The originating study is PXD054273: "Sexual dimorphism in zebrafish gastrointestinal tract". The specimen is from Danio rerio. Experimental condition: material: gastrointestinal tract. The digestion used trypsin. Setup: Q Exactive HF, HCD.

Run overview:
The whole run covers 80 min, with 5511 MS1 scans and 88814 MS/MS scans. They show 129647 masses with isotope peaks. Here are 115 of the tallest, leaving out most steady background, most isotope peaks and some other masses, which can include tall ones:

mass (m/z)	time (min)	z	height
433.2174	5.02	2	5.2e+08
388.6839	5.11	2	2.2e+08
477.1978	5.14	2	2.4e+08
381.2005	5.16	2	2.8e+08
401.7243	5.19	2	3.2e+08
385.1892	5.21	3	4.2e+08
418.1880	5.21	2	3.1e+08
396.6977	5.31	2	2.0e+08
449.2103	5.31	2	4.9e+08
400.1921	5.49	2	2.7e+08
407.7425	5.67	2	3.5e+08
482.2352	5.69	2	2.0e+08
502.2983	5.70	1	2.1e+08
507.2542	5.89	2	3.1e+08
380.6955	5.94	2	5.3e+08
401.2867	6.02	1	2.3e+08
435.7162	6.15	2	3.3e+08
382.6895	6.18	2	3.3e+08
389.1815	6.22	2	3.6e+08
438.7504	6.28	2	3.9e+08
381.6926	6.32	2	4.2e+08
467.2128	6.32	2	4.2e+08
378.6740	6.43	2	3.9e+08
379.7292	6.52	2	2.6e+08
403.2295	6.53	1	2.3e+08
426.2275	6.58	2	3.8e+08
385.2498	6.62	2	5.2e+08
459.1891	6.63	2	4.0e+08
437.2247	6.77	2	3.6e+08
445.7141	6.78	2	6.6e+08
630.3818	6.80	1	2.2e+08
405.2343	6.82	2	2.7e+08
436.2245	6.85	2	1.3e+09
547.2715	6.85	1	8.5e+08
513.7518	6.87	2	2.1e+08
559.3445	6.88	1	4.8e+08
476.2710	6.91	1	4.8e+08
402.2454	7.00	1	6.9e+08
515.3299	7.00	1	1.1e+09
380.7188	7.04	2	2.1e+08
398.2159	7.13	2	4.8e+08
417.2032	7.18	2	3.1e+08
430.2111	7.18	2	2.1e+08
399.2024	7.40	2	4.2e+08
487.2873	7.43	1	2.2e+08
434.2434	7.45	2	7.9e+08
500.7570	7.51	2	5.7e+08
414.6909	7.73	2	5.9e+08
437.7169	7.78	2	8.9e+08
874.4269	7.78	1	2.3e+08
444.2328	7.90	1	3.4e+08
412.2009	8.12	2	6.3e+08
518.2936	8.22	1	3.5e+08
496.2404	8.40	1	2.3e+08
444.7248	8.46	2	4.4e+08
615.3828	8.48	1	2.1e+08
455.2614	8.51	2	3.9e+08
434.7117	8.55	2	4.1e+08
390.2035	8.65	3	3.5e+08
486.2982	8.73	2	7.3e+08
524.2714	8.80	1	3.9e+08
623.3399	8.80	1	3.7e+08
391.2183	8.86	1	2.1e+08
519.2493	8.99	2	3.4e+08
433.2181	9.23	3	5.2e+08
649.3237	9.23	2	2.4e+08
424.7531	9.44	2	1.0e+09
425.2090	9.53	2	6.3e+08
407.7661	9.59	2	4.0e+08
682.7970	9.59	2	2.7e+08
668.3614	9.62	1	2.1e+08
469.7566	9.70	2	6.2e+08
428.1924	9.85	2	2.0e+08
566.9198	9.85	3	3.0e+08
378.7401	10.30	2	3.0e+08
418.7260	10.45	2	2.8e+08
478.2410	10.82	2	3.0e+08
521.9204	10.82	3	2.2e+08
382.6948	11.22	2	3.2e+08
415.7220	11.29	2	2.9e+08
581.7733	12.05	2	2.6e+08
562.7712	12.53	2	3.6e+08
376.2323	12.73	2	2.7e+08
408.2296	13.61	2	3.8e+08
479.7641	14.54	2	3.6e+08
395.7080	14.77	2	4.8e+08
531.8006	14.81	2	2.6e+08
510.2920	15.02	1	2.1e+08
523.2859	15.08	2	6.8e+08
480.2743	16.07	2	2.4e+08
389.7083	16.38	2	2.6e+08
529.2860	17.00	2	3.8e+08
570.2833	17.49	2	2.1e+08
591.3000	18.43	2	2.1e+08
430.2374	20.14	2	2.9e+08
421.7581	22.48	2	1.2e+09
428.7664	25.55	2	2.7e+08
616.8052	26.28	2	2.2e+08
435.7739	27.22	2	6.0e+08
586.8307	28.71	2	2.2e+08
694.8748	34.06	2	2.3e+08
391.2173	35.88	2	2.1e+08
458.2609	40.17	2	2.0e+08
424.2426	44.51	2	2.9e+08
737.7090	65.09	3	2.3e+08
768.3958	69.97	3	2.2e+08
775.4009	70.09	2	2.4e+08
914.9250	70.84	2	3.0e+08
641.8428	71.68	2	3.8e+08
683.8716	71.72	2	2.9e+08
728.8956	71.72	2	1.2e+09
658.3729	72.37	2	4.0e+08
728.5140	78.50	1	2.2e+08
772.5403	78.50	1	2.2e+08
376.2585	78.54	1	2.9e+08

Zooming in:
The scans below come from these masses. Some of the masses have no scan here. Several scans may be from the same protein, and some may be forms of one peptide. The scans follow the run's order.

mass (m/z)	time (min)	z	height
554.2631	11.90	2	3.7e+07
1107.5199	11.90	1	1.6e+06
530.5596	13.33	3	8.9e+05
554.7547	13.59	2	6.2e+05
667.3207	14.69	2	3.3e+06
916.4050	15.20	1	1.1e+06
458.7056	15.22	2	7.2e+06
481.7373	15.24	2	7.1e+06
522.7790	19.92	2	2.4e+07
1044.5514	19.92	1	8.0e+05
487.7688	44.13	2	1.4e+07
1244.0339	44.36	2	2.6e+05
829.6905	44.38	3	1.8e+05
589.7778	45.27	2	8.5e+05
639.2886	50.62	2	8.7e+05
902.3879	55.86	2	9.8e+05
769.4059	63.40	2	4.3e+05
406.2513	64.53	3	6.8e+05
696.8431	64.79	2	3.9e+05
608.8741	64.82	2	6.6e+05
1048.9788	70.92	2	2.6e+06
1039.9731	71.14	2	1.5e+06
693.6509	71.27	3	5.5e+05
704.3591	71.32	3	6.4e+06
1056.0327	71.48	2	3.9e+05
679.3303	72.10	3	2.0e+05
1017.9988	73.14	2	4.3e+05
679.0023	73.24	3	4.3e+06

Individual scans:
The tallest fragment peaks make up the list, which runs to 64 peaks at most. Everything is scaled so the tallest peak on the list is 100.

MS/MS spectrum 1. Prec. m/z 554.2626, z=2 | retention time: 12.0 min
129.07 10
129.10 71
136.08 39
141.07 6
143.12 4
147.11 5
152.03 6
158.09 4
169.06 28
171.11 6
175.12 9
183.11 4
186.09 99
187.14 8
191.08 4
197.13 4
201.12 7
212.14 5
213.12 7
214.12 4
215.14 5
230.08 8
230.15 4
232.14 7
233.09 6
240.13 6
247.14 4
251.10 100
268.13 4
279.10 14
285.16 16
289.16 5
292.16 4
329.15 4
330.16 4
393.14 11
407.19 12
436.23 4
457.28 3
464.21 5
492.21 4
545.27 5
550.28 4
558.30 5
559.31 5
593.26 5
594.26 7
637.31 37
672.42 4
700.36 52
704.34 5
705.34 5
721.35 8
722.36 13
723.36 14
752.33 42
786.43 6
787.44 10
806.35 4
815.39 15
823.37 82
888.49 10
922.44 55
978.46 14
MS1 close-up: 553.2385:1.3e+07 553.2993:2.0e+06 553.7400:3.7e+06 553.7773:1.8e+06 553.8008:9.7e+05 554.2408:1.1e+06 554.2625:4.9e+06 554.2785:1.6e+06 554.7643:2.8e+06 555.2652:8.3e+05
Ion assignments: 175.12 y1+ +R; 289.16 y2+ +N; 436.23 y3+ +F; 550.28 y4+ +N; 637.31 y5+ +S; 752.33 y6+ +D; 823.37 y7+ +A; 922.44 y8+ +V; 186.09 b2+ +GQ; 285.16 b3+ +V; 806.35 y7-NH3+; 169.06 b2-NH3+; 268.13 b3-NH3+; 158.09 a2+; 143.12 internal-VA-CO; 171.11 internal-VA
First choice: GQVADSNFNR
Est. probability: 99%
Other candidates: n/a

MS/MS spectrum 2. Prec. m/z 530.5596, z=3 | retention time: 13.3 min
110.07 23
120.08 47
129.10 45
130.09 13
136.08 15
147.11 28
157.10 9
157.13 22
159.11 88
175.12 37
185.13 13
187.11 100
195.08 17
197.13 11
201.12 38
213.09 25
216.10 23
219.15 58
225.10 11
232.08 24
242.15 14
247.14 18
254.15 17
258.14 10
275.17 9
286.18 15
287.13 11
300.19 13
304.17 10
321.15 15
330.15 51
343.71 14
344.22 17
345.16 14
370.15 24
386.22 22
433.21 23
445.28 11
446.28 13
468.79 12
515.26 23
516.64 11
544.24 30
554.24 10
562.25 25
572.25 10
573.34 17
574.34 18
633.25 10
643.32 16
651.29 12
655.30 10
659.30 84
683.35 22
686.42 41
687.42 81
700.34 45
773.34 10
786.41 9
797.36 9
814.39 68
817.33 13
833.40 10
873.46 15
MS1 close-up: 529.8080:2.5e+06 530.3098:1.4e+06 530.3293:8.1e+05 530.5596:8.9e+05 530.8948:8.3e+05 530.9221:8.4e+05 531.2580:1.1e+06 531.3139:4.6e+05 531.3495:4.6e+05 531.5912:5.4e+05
Ion assignments: 175.12 y1+ +R; 304.17 y2+ +E; 433.21 y3+ +E; 562.25 y4+ +E; 659.30 y5+ +P; 330.15 y5++; 773.34 y6+ +N; 572.25 b5+; 817.33 b7+ +MN; 287.13 y2-NH3+; 544.24 y4-H2O+; 321.15 y5-H2O++; 554.24 b5-H2O+; 157.10 a2+; 110.07 H immonium; 136.08 Y immonium
First choice: SPHSYMNNPEEER
Est. probability: 99%
Other candidates: n/a

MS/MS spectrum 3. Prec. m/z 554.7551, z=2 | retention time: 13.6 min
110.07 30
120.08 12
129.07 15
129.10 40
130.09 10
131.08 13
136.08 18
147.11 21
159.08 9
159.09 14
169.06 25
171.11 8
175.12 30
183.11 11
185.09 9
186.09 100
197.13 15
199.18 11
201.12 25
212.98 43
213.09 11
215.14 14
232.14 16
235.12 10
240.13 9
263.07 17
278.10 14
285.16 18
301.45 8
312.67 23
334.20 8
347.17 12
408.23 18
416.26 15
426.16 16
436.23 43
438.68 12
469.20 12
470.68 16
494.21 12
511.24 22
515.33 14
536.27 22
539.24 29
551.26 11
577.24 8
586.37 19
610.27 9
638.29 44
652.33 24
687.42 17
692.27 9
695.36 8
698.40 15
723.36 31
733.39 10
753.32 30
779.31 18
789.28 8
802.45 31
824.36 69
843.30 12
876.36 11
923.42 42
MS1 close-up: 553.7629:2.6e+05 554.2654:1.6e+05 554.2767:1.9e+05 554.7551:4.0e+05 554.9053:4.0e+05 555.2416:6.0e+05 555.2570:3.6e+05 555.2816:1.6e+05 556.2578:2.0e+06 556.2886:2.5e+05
Relative to scan 1, the neutral mass is about 0.98 Da heavier. Recurring here: scan 1's b2+, b3+, y1+ and y3+. Moved by the same mass: scan 1's y4+ to 551.26, y5+ to 638.29, y6+ to 753.32, y7+ to 824.36, y8+ to 923.42.
Ion assignments: 175.12 y1+ +R; 436.23 y3+ +FN; 551.26 y4+ +N[Deamidated]; 638.29 y5+ +S; 753.32 y6+ +D; 824.36 y7+ +A; 923.42 y8+ +V; 186.09 b2+ +GQ; 285.16 b3+ +V; 169.06 b2-NH3+; 120.08 F immonium
First choice: GQVADSN[Deamidated]FNR
Est. probability: 95%
Other candidates: n/a

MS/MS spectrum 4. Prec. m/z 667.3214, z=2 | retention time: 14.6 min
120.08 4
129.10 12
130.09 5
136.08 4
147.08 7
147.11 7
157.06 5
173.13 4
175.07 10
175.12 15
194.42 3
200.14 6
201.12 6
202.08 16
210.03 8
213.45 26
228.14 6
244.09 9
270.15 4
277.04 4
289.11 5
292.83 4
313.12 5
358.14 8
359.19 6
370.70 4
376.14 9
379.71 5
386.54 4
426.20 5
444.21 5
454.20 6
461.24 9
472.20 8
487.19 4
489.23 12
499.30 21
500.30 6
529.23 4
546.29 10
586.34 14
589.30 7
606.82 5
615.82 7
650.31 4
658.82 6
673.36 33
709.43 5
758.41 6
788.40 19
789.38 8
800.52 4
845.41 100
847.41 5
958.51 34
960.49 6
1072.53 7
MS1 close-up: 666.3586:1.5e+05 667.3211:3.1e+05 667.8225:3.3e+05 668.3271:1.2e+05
Ion assignments: 175.12 y1+ +R; 499.30 y4+ +PNI; 586.34 y5+ +S; 673.36 y6+ +S; 788.40 y7+ +D; 845.41 y8+ +G; 958.51 y9+ +L; 1072.53 y10+ +N; 175.07 b2+ +SS; 376.14 b4+ +SN; 489.23 b5+ +L; 157.06 b2-H2O+; 244.09 b3-H2O+; 358.14 b4-H2O+; 472.20 b5-NH3+; 529.23 b6-NH3+; 147.08 a2+; 461.24 a5+; 658.82 precursor-NH3++; 200.14 internal-NL-CO; 202.08 internal-SN; 228.14 internal-NL; 289.11 internal-SSN
First choice: SSSNLGDSSPNIR
Est. probability: 99%
Other candidates: n/a

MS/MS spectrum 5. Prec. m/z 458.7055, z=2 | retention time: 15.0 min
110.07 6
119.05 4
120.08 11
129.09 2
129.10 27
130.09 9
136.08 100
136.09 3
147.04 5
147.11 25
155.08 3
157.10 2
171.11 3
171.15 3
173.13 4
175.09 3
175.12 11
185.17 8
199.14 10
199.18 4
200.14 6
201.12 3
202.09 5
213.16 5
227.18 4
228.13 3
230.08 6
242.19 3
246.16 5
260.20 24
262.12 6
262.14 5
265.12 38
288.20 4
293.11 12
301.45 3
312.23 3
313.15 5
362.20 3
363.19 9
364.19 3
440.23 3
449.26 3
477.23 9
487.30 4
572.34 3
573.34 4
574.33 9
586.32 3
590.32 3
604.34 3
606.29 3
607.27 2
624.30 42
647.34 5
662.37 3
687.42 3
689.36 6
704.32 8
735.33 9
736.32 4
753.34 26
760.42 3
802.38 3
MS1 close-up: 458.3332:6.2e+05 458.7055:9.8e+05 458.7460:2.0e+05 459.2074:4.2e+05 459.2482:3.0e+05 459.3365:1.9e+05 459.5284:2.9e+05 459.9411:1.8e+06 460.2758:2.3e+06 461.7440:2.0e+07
Ion assignments: 147.11 y1+ +K; 262.14 y2+ +D; 363.19 y3+ +T; 477.23 y4+ +N; 624.30 y5+ +F; 753.34 y6+ +E; 293.11 b2+ +YE; 129.10 y1-H2O+; 130.09 y1-NH3+; 606.29 y5-H2O+; 607.27 y5-NH3+; 735.33 y6-H2O+; 265.12 a2+; 262.12 internal-FN; 120.08 F immonium; 136.08 Y immonium
First choice: YEFNTDK
Est. probability: 99%
Other candidates: n/a

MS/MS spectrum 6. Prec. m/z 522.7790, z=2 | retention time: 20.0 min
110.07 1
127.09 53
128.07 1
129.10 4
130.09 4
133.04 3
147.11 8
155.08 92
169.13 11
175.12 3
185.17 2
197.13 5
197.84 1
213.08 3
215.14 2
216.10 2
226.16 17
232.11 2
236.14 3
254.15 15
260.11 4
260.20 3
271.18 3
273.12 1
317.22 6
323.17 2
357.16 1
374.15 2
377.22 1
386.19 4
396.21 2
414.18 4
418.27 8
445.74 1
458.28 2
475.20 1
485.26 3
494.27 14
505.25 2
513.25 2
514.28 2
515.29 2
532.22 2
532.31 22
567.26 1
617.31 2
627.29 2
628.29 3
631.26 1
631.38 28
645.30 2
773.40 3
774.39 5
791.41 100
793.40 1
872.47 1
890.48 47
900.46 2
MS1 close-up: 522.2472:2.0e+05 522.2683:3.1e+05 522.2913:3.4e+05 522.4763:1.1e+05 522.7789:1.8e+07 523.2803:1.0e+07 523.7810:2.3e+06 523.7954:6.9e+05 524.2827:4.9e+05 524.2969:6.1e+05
Ion assignments: 147.11 y1+ +K; 260.20 y2+ +L; 317.22 y3+ +G; 418.27 y4+ +T; 532.31 y5+ +N; 631.38 y6+ +V; 791.41 y7+ +C[Carbamidomethyl]; 396.21 y7++; 890.48 y8+ +V; 445.74 y8++; 494.27 y9++ +P; 155.08 b2+ +GP; 254.15 b3+ +V; 414.18 b4+ +C[Carbamidomethyl]; 513.25 b5+ +V; 627.29 b6+ +N; 129.10 y1-H2O+; 130.09 y1-NH3+; 515.29 y5-NH3+; 773.40 y7-H2O+; 774.39 y7-NH3+; 872.47 y8-H2O+; 485.26 y9-H2O++; 236.14 b3-H2O+; 127.09 a2+; 226.16 a3+; 386.19 a4+; 169.13 internal-PV-CO; 197.13 internal-PV; 216.10 internal-NT; 232.11 internal-VC[Carbamidomethyl]-CO; 260.11 internal-VC[Carbamidomethyl]; 273.12 internal-NTG; 357.16 internal-PVC[Carbamidomethyl]; 374.15 internal-C[Carbamidomethyl]VN; 475.20 internal-C[Carbamidomethyl]VNT; 133.04 C(cam) immonium
First choice: GPVC[Carbamidomethyl]VNTGLK
Est. probability: 99%
Other candidates: n/a

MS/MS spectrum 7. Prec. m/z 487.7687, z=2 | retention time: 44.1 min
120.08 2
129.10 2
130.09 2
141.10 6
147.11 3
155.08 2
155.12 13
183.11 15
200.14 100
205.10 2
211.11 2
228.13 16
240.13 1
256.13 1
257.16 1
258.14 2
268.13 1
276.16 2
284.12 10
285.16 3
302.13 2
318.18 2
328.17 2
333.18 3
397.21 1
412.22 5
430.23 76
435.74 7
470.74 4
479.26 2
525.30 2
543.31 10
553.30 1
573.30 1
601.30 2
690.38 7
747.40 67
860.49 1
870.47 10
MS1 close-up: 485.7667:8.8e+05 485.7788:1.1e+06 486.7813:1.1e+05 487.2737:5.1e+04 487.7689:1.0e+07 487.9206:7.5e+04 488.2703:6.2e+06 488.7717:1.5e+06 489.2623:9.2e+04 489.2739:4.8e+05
Ion assignments: 147.11 y1+ +K; 276.16 y2+ +E; 333.18 y3+ +G; 430.23 y4+ +P; 543.31 y5+ +L; 690.38 y6+ +F; 747.40 y7+ +G; 860.49 y8+ +I; 228.13 b2+ +NI; 285.16 b3+ +G; 129.10 y1-H2O+; 130.09 y1-NH3+; 258.14 y2-H2O+; 412.22 y4-H2O+; 525.30 y5-H2O+; 211.11 b2-NH3+; 268.13 b3-NH3+; 200.14 a2+; 257.16 a3+; 479.26 precursor-NH3++; 155.08 internal-PG; 205.10 internal-GF; 284.12 internal-PGE; 318.18 internal-IGF; 397.21 internal-LPGE; 120.08 F immonium
First choice: NIGFLPGEK
Est. probability: 99%
Other candidates: n/a

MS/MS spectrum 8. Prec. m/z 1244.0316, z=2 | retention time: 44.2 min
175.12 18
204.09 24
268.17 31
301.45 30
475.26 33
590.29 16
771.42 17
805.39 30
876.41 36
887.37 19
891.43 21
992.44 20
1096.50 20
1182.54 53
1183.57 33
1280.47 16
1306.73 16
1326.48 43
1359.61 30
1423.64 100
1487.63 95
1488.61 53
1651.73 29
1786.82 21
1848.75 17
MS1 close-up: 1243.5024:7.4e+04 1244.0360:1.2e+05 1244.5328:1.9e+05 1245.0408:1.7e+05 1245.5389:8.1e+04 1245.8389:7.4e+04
Ion assignments: 175.12 y1+ +R; 475.26 y4+ +QTA; 590.29 y5+ +D; 805.39 y7+ +NT; 876.41 y8+ +A; 1096.50 y10+ +GY; 1487.63 y13+ +PM[Oxidation]M[Oxidation]; 887.37 b9+; 1423.64 y13-CH4SO+; 268.17 internal-PVA
First choice: ADC[Carbamidomethyl]TGPVADLPM[Oxidation]M[Oxidation]GYANTDQTAR
Est. probability: 90%
Other candidates: n/a

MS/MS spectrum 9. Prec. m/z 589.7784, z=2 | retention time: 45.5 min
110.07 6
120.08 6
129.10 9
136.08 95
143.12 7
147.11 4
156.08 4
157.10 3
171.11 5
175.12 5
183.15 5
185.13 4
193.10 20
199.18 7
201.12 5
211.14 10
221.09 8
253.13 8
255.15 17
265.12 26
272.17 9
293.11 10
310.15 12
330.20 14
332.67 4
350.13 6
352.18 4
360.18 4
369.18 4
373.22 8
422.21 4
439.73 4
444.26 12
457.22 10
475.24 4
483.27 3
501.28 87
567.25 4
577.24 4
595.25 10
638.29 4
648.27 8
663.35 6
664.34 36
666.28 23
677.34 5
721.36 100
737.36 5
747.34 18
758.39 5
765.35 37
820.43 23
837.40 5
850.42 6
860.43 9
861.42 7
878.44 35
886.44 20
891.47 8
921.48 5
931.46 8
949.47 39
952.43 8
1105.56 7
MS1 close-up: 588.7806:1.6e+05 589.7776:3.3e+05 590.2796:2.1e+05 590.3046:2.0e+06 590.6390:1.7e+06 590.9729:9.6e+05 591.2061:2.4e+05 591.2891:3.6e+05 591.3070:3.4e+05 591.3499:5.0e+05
Ion assignments: 156.08 y1+ +H; 253.13 y2+ +P; 310.15 y3+ +G; 457.22 y4+ +F; 758.39 y7+ +STI; 886.44 y9+ +GA; 293.11 b2+ +YE; 350.13 b3+ +G; 265.12 a2+; 110.07 H immonium; 120.08 F immonium; 136.08 Y immonium
First choice: YEGASTIFGPH
Est. probability: 85%
Other candidates: something else (confidence 15%)

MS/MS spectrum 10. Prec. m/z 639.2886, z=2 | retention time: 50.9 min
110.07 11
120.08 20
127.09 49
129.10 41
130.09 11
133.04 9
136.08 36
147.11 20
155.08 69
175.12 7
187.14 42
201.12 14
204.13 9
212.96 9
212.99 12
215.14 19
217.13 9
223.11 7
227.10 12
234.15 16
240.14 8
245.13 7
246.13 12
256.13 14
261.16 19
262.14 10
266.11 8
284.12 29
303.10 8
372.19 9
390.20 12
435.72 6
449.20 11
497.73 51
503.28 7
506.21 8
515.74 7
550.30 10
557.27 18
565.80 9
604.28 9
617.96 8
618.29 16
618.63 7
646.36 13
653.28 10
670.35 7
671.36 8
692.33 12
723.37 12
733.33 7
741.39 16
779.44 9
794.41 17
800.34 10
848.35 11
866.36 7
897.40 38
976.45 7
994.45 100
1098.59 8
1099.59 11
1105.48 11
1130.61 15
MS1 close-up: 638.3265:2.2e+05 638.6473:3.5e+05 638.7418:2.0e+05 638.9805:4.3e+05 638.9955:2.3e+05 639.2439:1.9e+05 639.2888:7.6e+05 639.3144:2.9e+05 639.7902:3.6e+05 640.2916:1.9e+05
Ion assignments: 147.11 y1+ +K; 262.14 y2+ +D; 506.21 y4+ +DE; 653.28 y5+ +F; 800.34 y6+ +F; 897.40 y7+ +P; 449.20 y7++; 994.45 y8+ +P; 497.73 y8++; 155.08 b2+ +GP; 284.12 b3+ +E; 129.10 y1-H2O+; 130.09 y1-NH3+; 976.45 y8-H2O+; 1105.48 y9-H2O+; 266.11 b3-H2O+; 127.09 a2+; 256.13 a3+; 217.13 internal-PF-CO; 227.10 internal-PE; 245.13 internal-PF; 604.28 internal-PPFFD; 733.33 internal-PPFFDE; 120.08 F immonium
First choice: GPEPPFFDEDK
Est. probability: 99%
Other candidates: n/a
Probably mixed in: ISNQEEDPFIAIHADSK, 3+, precursor 638.65. Ions: 201.12 b2+; 234.15 y2+; 557.27 y5+; 670.35 y6+; 741.39 y7+; 1098.59 y10+

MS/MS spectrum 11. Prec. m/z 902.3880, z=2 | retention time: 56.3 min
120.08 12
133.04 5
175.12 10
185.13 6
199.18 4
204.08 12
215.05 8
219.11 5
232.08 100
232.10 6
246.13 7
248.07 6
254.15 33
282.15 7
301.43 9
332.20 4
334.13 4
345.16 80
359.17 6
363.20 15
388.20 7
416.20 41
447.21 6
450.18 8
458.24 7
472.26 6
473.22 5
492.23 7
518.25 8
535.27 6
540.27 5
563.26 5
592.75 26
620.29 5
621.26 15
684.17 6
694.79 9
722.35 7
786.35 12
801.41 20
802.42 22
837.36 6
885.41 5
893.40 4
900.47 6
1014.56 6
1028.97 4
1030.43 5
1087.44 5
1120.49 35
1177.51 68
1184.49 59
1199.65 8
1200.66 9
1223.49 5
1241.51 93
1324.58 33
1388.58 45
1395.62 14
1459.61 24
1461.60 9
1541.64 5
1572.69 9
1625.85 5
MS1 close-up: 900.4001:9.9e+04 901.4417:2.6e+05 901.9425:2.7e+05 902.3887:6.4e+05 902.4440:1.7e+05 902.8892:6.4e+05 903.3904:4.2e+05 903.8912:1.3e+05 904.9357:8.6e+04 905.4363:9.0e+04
Ion assignments: 175.12 y1+ +R; 363.20 y3+ +ST; 492.23 y4+ +E; 786.35 y6+ +M[Oxidation]F; 1030.43 y8+ +ED; 1087.44 y9+ +G; 1184.49 y10+ +P; 592.75 y10++; 1241.51 y11+ +G; 621.26 y11++; 1388.58 y12+ +F; 694.79 y12++; 1459.61 y13+ +A; 1572.69 y14+ +I; 232.08 b2+ +AC[Carbamidomethyl]; 345.16 b3+ +I; 416.20 b4+ +A; 563.26 b5+ +F; 620.29 b6+ +G; 722.35 y6-CH4SO+; 1120.49 y10-CH4SO+; 1177.51 y11-CH4SO+; 1223.49 y11-H2O+; 1324.58 y12-CH4SO+; 1395.62 y13-CH4SO+; 204.08 a2+; 388.20 a4+; 535.27 a5+; 185.13 internal-IA; 219.11 internal-AF; 332.20 internal-IAF; 359.17 internal-FGPG; 120.08 F immonium; 133.04 C(cam) immonium
First choice: AC[Carbamidomethyl]IAFGPGEDM[Oxidation]FESTR
Est. probability: 99%
Other candidates: n/a

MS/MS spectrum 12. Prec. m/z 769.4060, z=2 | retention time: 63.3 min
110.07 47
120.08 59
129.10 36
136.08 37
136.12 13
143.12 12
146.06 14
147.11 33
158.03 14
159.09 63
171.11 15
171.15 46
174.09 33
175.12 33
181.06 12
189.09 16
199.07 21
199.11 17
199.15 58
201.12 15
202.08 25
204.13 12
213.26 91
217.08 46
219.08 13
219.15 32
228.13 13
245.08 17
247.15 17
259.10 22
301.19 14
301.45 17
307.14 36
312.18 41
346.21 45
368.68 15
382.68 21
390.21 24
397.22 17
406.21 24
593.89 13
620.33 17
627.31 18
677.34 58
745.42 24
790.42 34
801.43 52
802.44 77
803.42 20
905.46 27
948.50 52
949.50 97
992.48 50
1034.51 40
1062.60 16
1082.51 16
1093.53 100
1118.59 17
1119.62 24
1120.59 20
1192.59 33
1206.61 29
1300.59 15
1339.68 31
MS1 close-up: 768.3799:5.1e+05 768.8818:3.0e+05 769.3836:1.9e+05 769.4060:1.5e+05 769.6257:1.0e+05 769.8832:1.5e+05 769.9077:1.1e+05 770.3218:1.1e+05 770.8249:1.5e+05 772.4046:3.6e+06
Ion assignments: 175.12 y1+ +R; 390.21 y3+ +SQ; 620.33 y5+ +MV; 677.34 y6+ +G; 790.42 y7+ +I; 905.46 y8+ +D; 992.48 y9+ +S; 1093.53 y10+ +T; 1192.59 y11+ +V; 1339.68 y12+ +F; 199.15 b2+ +VV; 346.21 b3+ +F; 171.15 a2+; 120.08 F immonium
First choice: VVFVTSDIGMVSQR
Est. probability: 99%
Other candidates: n/a

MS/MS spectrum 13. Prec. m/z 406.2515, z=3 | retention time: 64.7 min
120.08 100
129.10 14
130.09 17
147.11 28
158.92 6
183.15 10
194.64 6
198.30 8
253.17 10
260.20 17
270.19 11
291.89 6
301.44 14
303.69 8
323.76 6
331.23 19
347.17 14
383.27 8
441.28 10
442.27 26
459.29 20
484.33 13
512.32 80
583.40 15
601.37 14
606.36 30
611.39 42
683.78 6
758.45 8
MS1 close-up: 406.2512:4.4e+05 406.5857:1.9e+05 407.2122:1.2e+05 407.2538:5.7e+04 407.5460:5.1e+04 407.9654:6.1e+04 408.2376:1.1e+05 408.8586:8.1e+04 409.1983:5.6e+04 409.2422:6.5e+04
Ion assignments: 147.11 y1+ +K; 260.20 y2+ +L; 331.23 y3+ +A; 459.29 y4+ +Q; 606.36 y5+ +F; 303.69 y5++; 270.19 b2+ +LR; 383.27 b3+ +L; 512.32 b4+ +E; 611.39 b5+ +V; 758.45 b6+ +F; 129.10 y1-H2O+; 130.09 y1-NH3+; 441.28 y4-H2O+; 442.27 y4-NH3+; 253.17 b2-NH3+; 484.33 a4+; 583.40 a5+; 347.17 internal-FQA; 120.08 F immonium
First choice: LRLEVFQALK
Est. probability: 99%
Other candidates: n/a

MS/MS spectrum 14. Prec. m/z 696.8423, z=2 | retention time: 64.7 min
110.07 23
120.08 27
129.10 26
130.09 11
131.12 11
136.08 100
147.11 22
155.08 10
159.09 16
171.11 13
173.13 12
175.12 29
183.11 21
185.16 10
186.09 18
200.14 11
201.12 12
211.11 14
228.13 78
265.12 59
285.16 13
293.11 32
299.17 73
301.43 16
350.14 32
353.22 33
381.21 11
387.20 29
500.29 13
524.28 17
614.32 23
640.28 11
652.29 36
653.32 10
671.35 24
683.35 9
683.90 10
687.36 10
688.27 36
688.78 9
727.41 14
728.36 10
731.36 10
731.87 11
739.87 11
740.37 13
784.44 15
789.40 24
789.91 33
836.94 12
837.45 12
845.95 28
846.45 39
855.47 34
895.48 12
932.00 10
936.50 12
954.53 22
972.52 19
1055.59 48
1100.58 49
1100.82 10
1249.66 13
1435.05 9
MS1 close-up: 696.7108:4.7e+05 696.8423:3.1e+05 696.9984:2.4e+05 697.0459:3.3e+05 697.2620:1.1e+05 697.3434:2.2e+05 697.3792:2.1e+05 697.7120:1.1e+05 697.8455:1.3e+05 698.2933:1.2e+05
Against scan 9, the neutral mass is about 214.13 Da heavier. The peaks in common include scan 9's b2+ and b3+. Moved by the same mass: scan 9's y3+ to 524.28 (y5+ here), y4+ to 671.35 (y6+ here), y7+ to 972.52 (y9+ here), y9+ to 1100.58 (y11+ here).
Ion assignments: 524.28 y5+; 671.35 y6+ +F; 784.44 y7+ +I; 972.52 y9+ +ST; 1100.58 y11+ +GA; 293.11 b2+ +YE; 350.14 b3+ +G; 265.12 a2+; 110.07 H immonium; 120.08 F immonium; 136.08 Y immonium
First choice: YEGASTIFGPHTL
Est. probability: 99%
Other candidates: n/a

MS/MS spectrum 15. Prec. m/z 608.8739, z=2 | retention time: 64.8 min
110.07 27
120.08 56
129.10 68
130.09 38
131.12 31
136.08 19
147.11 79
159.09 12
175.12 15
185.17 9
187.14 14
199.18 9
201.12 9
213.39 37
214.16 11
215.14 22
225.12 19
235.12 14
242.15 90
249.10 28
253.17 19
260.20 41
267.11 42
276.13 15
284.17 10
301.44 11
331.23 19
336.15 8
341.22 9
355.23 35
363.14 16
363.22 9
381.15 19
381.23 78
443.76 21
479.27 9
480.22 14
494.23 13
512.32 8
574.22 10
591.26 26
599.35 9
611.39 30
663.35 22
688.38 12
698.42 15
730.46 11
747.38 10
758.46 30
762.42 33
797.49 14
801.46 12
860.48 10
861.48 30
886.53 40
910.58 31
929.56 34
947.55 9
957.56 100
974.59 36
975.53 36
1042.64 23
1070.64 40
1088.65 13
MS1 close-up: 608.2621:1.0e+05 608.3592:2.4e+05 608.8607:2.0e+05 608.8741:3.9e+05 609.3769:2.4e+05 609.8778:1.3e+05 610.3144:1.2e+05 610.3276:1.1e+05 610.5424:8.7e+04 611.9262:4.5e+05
Same neutral mass as scan 13, at another charge and at about the same time. Shared peaks include that scan's b4+, b5+, b6+, y1+, y2+ and y3+.
Ion assignments: 147.11 y1+ +K; 260.20 y2+ +L; 331.23 y3+ +A; 947.55 y8+; 512.32 b4+; 611.39 b5+ +V; 758.46 b6+ +F; 886.53 b7+ +Q; 443.76 b7++; 957.56 b8+ +A; 479.27 b8++; 1070.64 b9+ +L; 129.10 y1-H2O+; 130.09 y1-NH3+; 929.56 y8-H2O+; 253.17 b2-NH3+; 730.46 a6+; 1042.64 a9+; 120.08 F immonium
First choice: LRLEVFQALK
Est. probability: 99%
Other candidates: n/a

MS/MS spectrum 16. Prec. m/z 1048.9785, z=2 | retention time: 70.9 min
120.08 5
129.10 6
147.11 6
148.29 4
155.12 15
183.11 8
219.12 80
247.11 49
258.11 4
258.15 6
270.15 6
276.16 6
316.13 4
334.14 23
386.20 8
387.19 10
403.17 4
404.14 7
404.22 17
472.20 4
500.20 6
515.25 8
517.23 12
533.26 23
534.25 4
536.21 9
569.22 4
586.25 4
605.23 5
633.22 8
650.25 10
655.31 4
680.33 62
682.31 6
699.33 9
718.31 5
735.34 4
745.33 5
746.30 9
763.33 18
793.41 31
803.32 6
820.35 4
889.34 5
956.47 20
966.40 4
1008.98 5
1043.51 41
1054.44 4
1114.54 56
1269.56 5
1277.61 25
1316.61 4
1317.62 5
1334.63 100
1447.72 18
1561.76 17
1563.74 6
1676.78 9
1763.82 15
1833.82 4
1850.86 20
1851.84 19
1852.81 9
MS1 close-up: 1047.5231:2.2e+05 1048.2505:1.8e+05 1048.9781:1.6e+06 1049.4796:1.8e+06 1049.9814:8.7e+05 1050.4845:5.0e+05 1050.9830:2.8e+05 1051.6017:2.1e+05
Ion assignments: 147.11 y1+ +K; 276.16 y2+ +E; 404.22 y3+ +Q; 533.26 y4+ +E; 680.33 y5+ +F; 793.41 y6+ +I; 956.47 y7+ +Y; 1043.51 y8+ +S; 1114.54 y9+ +A; 1277.61 y10+ +Y; 1334.63 y11+ +G; 1447.72 y12+ +L; 1561.76 y13+ +N; 1676.78 y14+ +D; 1763.82 y15+ +S; 1850.86 y16+ +S; 247.11 b2+ +M[Oxidation]V; 334.14 b3+ +S; 536.21 b5+ +SD; 650.25 b6+ +N; 763.33 b7+ +L; 820.35 b8+ +G; 1054.44 b10+ +YA; 129.10 y1-H2O+; 258.15 y2-H2O+; 386.20 y3-H2O+; 387.19 y3-NH3+; 515.25 y4-H2O+; 1316.61 y11-H2O+; 1833.82 y16-NH3+; 183.11 b2-CH4SO+; 270.15 b3-CH4SO+; 316.13 b3-H2O+; 403.17 b4-H2O+; 472.20 b5-CH4SO+; 586.25 b6-CH4SO+; 633.22 b6-NH3+; 699.33 b7-CH4SO+; 746.30 b7-NH3+; 803.32 b8-NH3+; 966.40 b9-NH3+; 219.12 a2+; 735.34 a7+; 258.11 internal-EQ; 404.14 internal-SSDN; 120.08 F immonium; 1317.62 y11-H2O+ M+1
First choice: M[Oxidation]VSSDNLGYASYIFEQEK
Est. probability: 99%
Other candidates: n/a

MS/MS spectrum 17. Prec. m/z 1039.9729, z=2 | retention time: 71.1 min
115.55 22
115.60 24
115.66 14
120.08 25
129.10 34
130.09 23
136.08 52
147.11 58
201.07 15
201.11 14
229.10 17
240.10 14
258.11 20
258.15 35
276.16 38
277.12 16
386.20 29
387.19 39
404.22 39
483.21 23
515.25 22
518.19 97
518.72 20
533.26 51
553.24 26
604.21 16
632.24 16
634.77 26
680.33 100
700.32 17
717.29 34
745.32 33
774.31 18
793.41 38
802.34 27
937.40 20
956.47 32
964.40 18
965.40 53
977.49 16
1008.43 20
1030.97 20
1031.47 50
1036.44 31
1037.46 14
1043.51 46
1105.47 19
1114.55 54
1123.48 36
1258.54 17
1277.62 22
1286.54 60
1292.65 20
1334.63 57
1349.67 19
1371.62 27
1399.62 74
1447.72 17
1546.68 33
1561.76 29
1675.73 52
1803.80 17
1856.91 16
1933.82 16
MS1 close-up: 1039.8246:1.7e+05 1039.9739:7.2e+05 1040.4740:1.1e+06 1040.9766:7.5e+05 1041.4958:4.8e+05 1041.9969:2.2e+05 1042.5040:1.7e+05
Ion assignments: 147.11 y1+ +K; 276.16 y2+ +E; 404.22 y3+ +Q; 533.26 y4+ +E; 680.33 y5+ +F; 793.41 y6+ +I; 956.47 y7+ +Y; 1043.51 y8+ +S; 1114.55 y9+ +A; 1277.62 y10+ +Y; 1334.63 y11+ +G; 1447.72 y12+ +L; 1561.76 y13+ +N; 518.19 b5+; 632.24 b6+ +N; 745.32 b7+ +L; 802.34 b8+ +G; 965.40 b9+ +Y; 1036.44 b10+ +A; 1123.48 b11+ +S; 1286.54 b12+ +Y; 1399.62 b13+ +I; 1546.68 b14+ +F; 1675.73 b15+ +E; 1803.80 b16+ +Q; 129.10 y1-H2O+; 130.09 y1-NH3+; 258.15 y2-H2O+; 386.20 y3-H2O+; 387.19 y3-NH3+; 515.25 y4-H2O+; 229.10 b2-H2O+; 1105.47 b11-H2O+; 1258.54 a12+; 1371.62 a13+; 1030.97 precursor-H2O++; 1031.47 precursor-NH3++; 240.10 internal-EQ-H2O; 258.11 internal-EQ; 277.12 internal-FE; 120.08 F immonium; 136.08 Y immonium
First choice: M[Oxidation]VSSD[Dehydrated]NLGYASYIFEQEK
Est. probability: 30%
Other candidates: M[Oxidation]VS[Dehydrated]SDNLGYASYIFEQEK (confidence 25%); M[Oxidation]VSS[Dehydrated]DNLGYASYIFEQEK (confidence 25%); something else (confidence 20%)

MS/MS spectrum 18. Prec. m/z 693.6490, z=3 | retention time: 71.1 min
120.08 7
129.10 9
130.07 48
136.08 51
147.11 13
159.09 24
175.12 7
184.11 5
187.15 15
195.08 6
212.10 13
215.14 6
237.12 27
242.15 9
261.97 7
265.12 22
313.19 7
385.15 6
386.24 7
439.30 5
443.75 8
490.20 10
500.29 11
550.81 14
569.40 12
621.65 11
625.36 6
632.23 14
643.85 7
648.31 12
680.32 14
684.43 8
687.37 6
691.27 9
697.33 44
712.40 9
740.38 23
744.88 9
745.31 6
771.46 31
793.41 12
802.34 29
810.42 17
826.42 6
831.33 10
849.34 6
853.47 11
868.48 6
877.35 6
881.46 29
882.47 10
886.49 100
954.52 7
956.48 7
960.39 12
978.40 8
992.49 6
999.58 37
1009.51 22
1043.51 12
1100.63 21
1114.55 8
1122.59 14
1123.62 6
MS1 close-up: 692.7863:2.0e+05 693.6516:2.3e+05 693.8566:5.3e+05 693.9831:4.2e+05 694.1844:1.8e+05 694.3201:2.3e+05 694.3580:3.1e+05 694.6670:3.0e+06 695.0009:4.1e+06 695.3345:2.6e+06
Ion assignments: 147.11 y1+ +K; 680.32 y5+; 793.41 y6+ +I; 956.48 y7+ +Y; 1043.51 y8+ +S; 1114.55 y9+ +A; 632.23 b6+; 802.34 b8+ +LG; 129.10 y1-H2O+; 130.07 y2-NH3++; 385.15 b4-H2O+; 120.08 F immonium; 136.08 Y immonium
First choice: M[Oxidation]VS[Dehydrated]SDNLGYASYIFEQEK
Est. probability: 35%
Other candidates: M[Oxidation]VSS[Dehydrated]DNLGYASYIFEQEK (confidence 35%); M[Oxidation]VSSD[Dehydrated]NLGYASYIFEQEK (confidence 20%)

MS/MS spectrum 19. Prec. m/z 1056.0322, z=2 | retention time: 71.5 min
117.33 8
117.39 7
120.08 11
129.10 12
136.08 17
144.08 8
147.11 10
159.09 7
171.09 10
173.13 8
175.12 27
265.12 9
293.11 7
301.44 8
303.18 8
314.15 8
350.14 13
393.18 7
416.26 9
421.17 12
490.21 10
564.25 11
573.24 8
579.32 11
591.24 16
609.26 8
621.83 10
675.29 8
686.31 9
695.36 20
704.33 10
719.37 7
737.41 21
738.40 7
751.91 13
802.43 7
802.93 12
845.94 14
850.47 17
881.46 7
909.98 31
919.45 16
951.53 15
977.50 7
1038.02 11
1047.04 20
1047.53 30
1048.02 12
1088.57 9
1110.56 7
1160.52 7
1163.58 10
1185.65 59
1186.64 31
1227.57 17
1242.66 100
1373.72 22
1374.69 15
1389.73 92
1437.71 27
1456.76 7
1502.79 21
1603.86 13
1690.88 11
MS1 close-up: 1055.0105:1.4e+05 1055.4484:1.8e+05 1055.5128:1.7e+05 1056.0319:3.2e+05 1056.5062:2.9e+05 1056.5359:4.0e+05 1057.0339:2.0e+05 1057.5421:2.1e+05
Against scan 14, this peptide measures about 718.38 Da heavier. Shared peaks include that scan's b2+ and b3+. Moved by the same mass: scan 14's y5+ to 1242.66 (y11+ here), y6+ to 1389.73 (y12+ here), y7+ to 1502.79 (y13+ here), y9+ to 1690.88 (y15+ here).
Ion assignments: 175.12 y1+ +R; 303.18 y2+ +Q; 416.26 y3+ +I; 579.32 y4+ +Y; 737.41 y6+ +SA; 850.47 y7+ +L; 951.53 y8+ +T; 1088.57 y9+ +H; 1185.65 y10+ +P; 1242.66 y11+ +G; 621.83 y11++; 1389.73 y12+ +F; 695.36 y12++; 1502.79 y13+ +I; 751.91 y13++; 1603.86 y14+ +T; 802.43 y14++; 1690.88 y15+ +S; 845.94 y15++; 881.46 y16++ +A; 909.98 y17++ +G; 293.11 b2+ +YE; 350.14 b3+ +G; 421.17 b4+ +A; 609.26 b6+ +ST; 1160.52 b11+; 1374.69 b13+ +TL; 719.37 y6-H2O+; 591.24 b6-H2O+; 704.33 b7-H2O+; 265.12 a2+; 1047.04 precursor-H2O++; 1047.53 precursor-NH3++; 120.08 F immonium; 136.08 Y immonium; 802.93 y14++ M+1
First choice: YEGASTIFGPHTLSAYIQR
Est. probability: 99%
Other candidates: n/a

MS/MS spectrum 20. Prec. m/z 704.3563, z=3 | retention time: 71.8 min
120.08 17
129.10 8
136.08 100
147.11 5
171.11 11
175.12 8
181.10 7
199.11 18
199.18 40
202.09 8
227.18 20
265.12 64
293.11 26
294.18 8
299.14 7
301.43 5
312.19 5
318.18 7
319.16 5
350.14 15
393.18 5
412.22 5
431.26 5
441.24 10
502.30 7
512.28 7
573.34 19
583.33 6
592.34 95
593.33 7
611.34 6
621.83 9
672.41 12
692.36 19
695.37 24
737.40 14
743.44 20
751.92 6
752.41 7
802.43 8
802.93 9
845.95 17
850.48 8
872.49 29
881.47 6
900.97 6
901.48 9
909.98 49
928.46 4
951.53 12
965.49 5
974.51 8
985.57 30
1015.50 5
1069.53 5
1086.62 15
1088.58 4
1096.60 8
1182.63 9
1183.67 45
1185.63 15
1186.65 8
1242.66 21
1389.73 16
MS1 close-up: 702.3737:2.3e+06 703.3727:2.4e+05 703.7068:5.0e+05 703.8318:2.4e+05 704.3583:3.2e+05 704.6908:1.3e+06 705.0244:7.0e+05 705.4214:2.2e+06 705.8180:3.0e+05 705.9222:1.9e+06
Same neutral mass as scan 19, at another charge and at about the same time. Shared peaks include that scan's y11++, y12+, y12++, y13++, y14++, y15++, y16++ and y17++.
Ion assignments: 175.12 y1+ +R; 737.40 y6+; 850.48 y7+ +L; 951.53 y8+ +T; 1088.58 y9+ +H; 1185.63 y10+ +P; 593.33 y10++; 1242.66 y11+ +G; 621.83 y11++; 1389.73 y12+ +F; 695.37 y12++; 751.92 y13++ +I; 802.43 y14++ +T; 845.95 y15++ +S; 881.47 y16++ +A; 909.98 y17++ +G; 974.51 y18++ +E; 293.11 b2+ +YE; 350.14 b3+ +G; 900.97 y17-H2O++; 901.48 y17-NH3++; 965.49 y18-H2O++; 265.12 a2+; 318.18 internal-IFG; 120.08 F immonium; 136.08 Y immonium; 752.41 y13++ M+1
First choice: YEGASTIFGPHTLSAYIQR
Est. probability: 99%
Other candidates: n/a

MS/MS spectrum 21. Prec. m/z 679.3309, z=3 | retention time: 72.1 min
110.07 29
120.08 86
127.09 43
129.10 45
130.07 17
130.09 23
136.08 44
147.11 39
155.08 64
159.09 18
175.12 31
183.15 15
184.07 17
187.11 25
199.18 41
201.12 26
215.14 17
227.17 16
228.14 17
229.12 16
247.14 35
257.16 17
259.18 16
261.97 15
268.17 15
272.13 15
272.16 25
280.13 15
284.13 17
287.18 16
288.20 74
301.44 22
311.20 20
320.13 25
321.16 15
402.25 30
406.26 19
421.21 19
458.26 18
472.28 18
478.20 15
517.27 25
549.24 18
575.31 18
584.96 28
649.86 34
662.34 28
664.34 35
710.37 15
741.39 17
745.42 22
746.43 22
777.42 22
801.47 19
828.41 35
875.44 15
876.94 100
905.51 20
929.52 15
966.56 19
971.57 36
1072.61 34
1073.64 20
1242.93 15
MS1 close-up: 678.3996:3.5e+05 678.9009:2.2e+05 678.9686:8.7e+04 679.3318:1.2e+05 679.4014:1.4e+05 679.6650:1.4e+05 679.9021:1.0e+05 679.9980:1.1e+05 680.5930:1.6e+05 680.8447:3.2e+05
Against scan 10, the neutral mass is about 758.41 Da heavier. The peaks in common include that scan's b2+ and b3+. Shifted by that mass, divided by the ion's charge: scan 10's y1+ to 905.51 (y7+ here), y7++ to 828.41 (y13++ here), y8++ to 876.94 (y14++ here).
Ion assignments: 175.12 y1+ +R; 402.25 y3+ +QV; 517.27 y4+ +N[Deamidated]; 664.34 y5+ +F; 777.42 y6+ +L; 905.51 y7+ +K; 828.41 y13++; 876.94 y14++ +P; 155.08 b2+ +GP; 284.13 b3+ +E; 257.16 y2-NH3+; 127.09 a2+; 421.21 internal-PEPP; 120.08 F immonium
First choice: GPEPPFFDEDKLFN[Deamidated]QVR
Est. probability: 98%
Other candidates: n/a

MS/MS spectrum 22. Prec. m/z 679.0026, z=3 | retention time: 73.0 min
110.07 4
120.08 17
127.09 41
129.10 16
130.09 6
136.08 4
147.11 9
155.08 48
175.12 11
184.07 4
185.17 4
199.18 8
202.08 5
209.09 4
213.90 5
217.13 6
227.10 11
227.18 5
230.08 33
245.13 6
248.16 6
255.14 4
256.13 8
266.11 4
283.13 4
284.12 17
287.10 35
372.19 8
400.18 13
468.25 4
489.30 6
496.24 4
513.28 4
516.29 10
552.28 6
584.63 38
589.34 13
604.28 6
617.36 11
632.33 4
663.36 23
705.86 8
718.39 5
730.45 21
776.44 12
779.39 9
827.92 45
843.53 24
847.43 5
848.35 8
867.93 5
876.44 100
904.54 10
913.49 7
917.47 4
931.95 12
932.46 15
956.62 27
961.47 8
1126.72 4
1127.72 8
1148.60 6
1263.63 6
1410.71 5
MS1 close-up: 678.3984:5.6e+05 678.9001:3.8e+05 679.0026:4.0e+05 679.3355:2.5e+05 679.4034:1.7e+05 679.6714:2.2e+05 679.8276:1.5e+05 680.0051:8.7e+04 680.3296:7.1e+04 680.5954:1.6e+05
Compared with scan 21, the neutral mass is about 0.98 Da lighter. Shared peaks include scan 21's b2+, b3+ and y1+. Moved by the same mass, divided by the ion's charge: that scan's y4+ to 516.29, y5+ to 663.36, y6+ to 776.44, y13++ to 827.92, y14++ to 876.44.
Ion assignments: 175.12 y1+ +R; 516.29 y4+ +NQV; 663.36 y5+ +F; 776.44 y6+ +L; 904.54 y7+ +K; 1148.60 y9+ +ED; 1263.63 y10+ +D; 632.33 y10++; 1410.71 y11+ +F; 705.86 y11++; 779.39 y12++ +F; 827.92 y13++ +P; 876.44 y14++ +P; 584.63 y14+++; 155.08 b2+ +GP; 284.12 b3+ +E; 867.93 y14-NH3++; 931.95 y15-H2O++; 932.46 y15-NH3++; 266.11 b3-H2O+; 127.09 a2+; 256.13 a3+; 209.09 internal-PE-H2O; 217.13 internal-PF-CO; 227.10 internal-PE; 245.13 internal-PF; 604.28 internal-PPFFD; 120.08 F immonium
First choice: GPEPPFFDEDKLFNQVR
Est. probability: 99%
Other candidates: n/a
Probably mixed in: NDGLLLLQQLTK, 2+, precursor 678.40. Ions: 147.11 y1+; 230.08 b2+; 248.16 y2+; 287.10 b3+; 400.18 b4+; 489.30 y4+; 617.36 y5+; 730.45 y6+; 843.53 y7+; 956.62 y8+; 1126.72 y10+

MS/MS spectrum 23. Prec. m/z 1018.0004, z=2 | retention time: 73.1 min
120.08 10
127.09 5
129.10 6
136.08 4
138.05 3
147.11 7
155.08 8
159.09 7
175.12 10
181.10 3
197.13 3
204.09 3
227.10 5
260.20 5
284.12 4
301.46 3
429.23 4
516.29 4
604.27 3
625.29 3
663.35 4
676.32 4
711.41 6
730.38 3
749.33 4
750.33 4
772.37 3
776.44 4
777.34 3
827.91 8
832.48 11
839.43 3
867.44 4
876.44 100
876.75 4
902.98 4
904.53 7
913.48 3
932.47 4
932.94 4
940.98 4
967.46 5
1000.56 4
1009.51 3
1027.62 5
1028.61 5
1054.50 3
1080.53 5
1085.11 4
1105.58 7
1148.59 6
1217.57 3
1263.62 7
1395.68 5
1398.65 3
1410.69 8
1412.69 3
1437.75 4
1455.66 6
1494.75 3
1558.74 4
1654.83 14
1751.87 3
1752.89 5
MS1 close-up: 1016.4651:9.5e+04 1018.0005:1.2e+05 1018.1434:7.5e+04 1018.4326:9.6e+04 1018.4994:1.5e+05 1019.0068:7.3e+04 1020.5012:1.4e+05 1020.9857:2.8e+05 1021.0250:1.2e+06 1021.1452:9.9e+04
The same neutral mass as scan 22, in a different charge state and at about the same time. Shared peaks include that scan's y5+, y6+, y7+, y9+, y10+, y11+, y13++ and y14++.
Ion assignments: 175.12 y1+ +R; 516.29 y4+ +NQV; 663.35 y5+ +F; 776.44 y6+ +L; 904.53 y7+ +K; 1148.59 y9+ +ED; 1263.62 y10+ +D; 1410.69 y11+ +F; 1654.83 y13+ +PF; 827.91 y13++; 1751.87 y14+ +P; 876.44 y14++; 940.98 y15++ +E; 155.08 b2+ +GP; 284.12 b3+ +E; 625.29 b6+ +PPF; 772.37 b7+ +F; 867.44 y14-H2O++; 127.09 a2+; 1009.51 precursor-NH3++; 227.10 internal-PE; 604.27 internal-PPFFD; 120.08 F immonium
First choice: GPEPPFFDEDKLFNQVR
Est. probability: 99%
Other candidates: n/a

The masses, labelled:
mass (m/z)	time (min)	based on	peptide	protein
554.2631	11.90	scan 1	GQVADSNFNR	asah2
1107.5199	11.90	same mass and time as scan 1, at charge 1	GQVADSNFNR	asah2
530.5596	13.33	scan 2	SPHSYMNNPEEER	asah2
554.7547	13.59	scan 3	GQVADSN[Deamidated]FNR	asah2
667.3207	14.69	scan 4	SSSNLGDSSPNIR	asah2
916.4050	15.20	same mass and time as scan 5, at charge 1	YEFNTDK	asah2
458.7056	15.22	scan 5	YEFNTDK	asah2
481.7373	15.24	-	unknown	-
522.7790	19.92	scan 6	GPVC[Carbamidomethyl]VNTGLK	asah2
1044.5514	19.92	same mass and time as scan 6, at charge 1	GPVC[Carbamidomethyl]VNTGLK	asah2
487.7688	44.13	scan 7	NIGFLPGEK	asah2
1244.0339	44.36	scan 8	ADC[Carbamidomethyl]TGPVADLPM[Oxidation]M[Oxidation]GYANTDQTAR	asah2
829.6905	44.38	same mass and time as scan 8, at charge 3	ADC[Carbamidomethyl]TGPVADLPM[Oxidation]M[Oxidation]GYANTDQTAR	asah2
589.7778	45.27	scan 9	YEGASTIFGPH	asah2
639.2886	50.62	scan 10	GPEPPFFDEDK	asah2
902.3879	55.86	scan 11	AC[Carbamidomethyl]IAFGPGEDM[Oxidation]FESTR	asah2
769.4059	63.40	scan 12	VVFVTSDIGMVSQR	asah2
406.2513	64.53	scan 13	LRLEVFQALK	asah2
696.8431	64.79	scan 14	YEGASTIFGPHTL	asah2
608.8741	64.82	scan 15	LRLEVFQALK	asah2
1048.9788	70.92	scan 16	M[Oxidation]VSSDNLGYASYIFEQEK	asah2
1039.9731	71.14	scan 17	M[Oxidation]VSSD[Dehydrated]NLGYASYIFEQEK (only a guess)	asah2, if the peptide is right
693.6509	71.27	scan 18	M[Oxidation]VS[Dehydrated]SDNLGYASYIFEQEK (site uncertain)	asah2
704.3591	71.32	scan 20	YEGASTIFGPHTLSAYIQR	asah2
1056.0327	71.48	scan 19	YEGASTIFGPHTLSAYIQR	asah2
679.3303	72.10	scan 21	GPEPPFFDEDKLFN[Deamidated]QVR	asah2
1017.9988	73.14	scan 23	GPEPPFFDEDKLFNQVR	asah2
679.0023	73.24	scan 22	GPEPPFFDEDKLFNQVR	asah2

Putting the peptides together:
- Scans 1, 2, 3, 4, 5, 6, 7, 8, 9, 10, 11, 12, 13, 14, 15, 16, 18, 19, 20, 21, 22 and 23: 16 peptides of Neutral ceramidase (asah2, Q5W7F1). These scans cover residues 68-90, 110-133, 205-227, 230-236, 270-296, 304-326, 341-356, 550-568 and 587-603 of its 743 residues. Scan 17 may belong here too.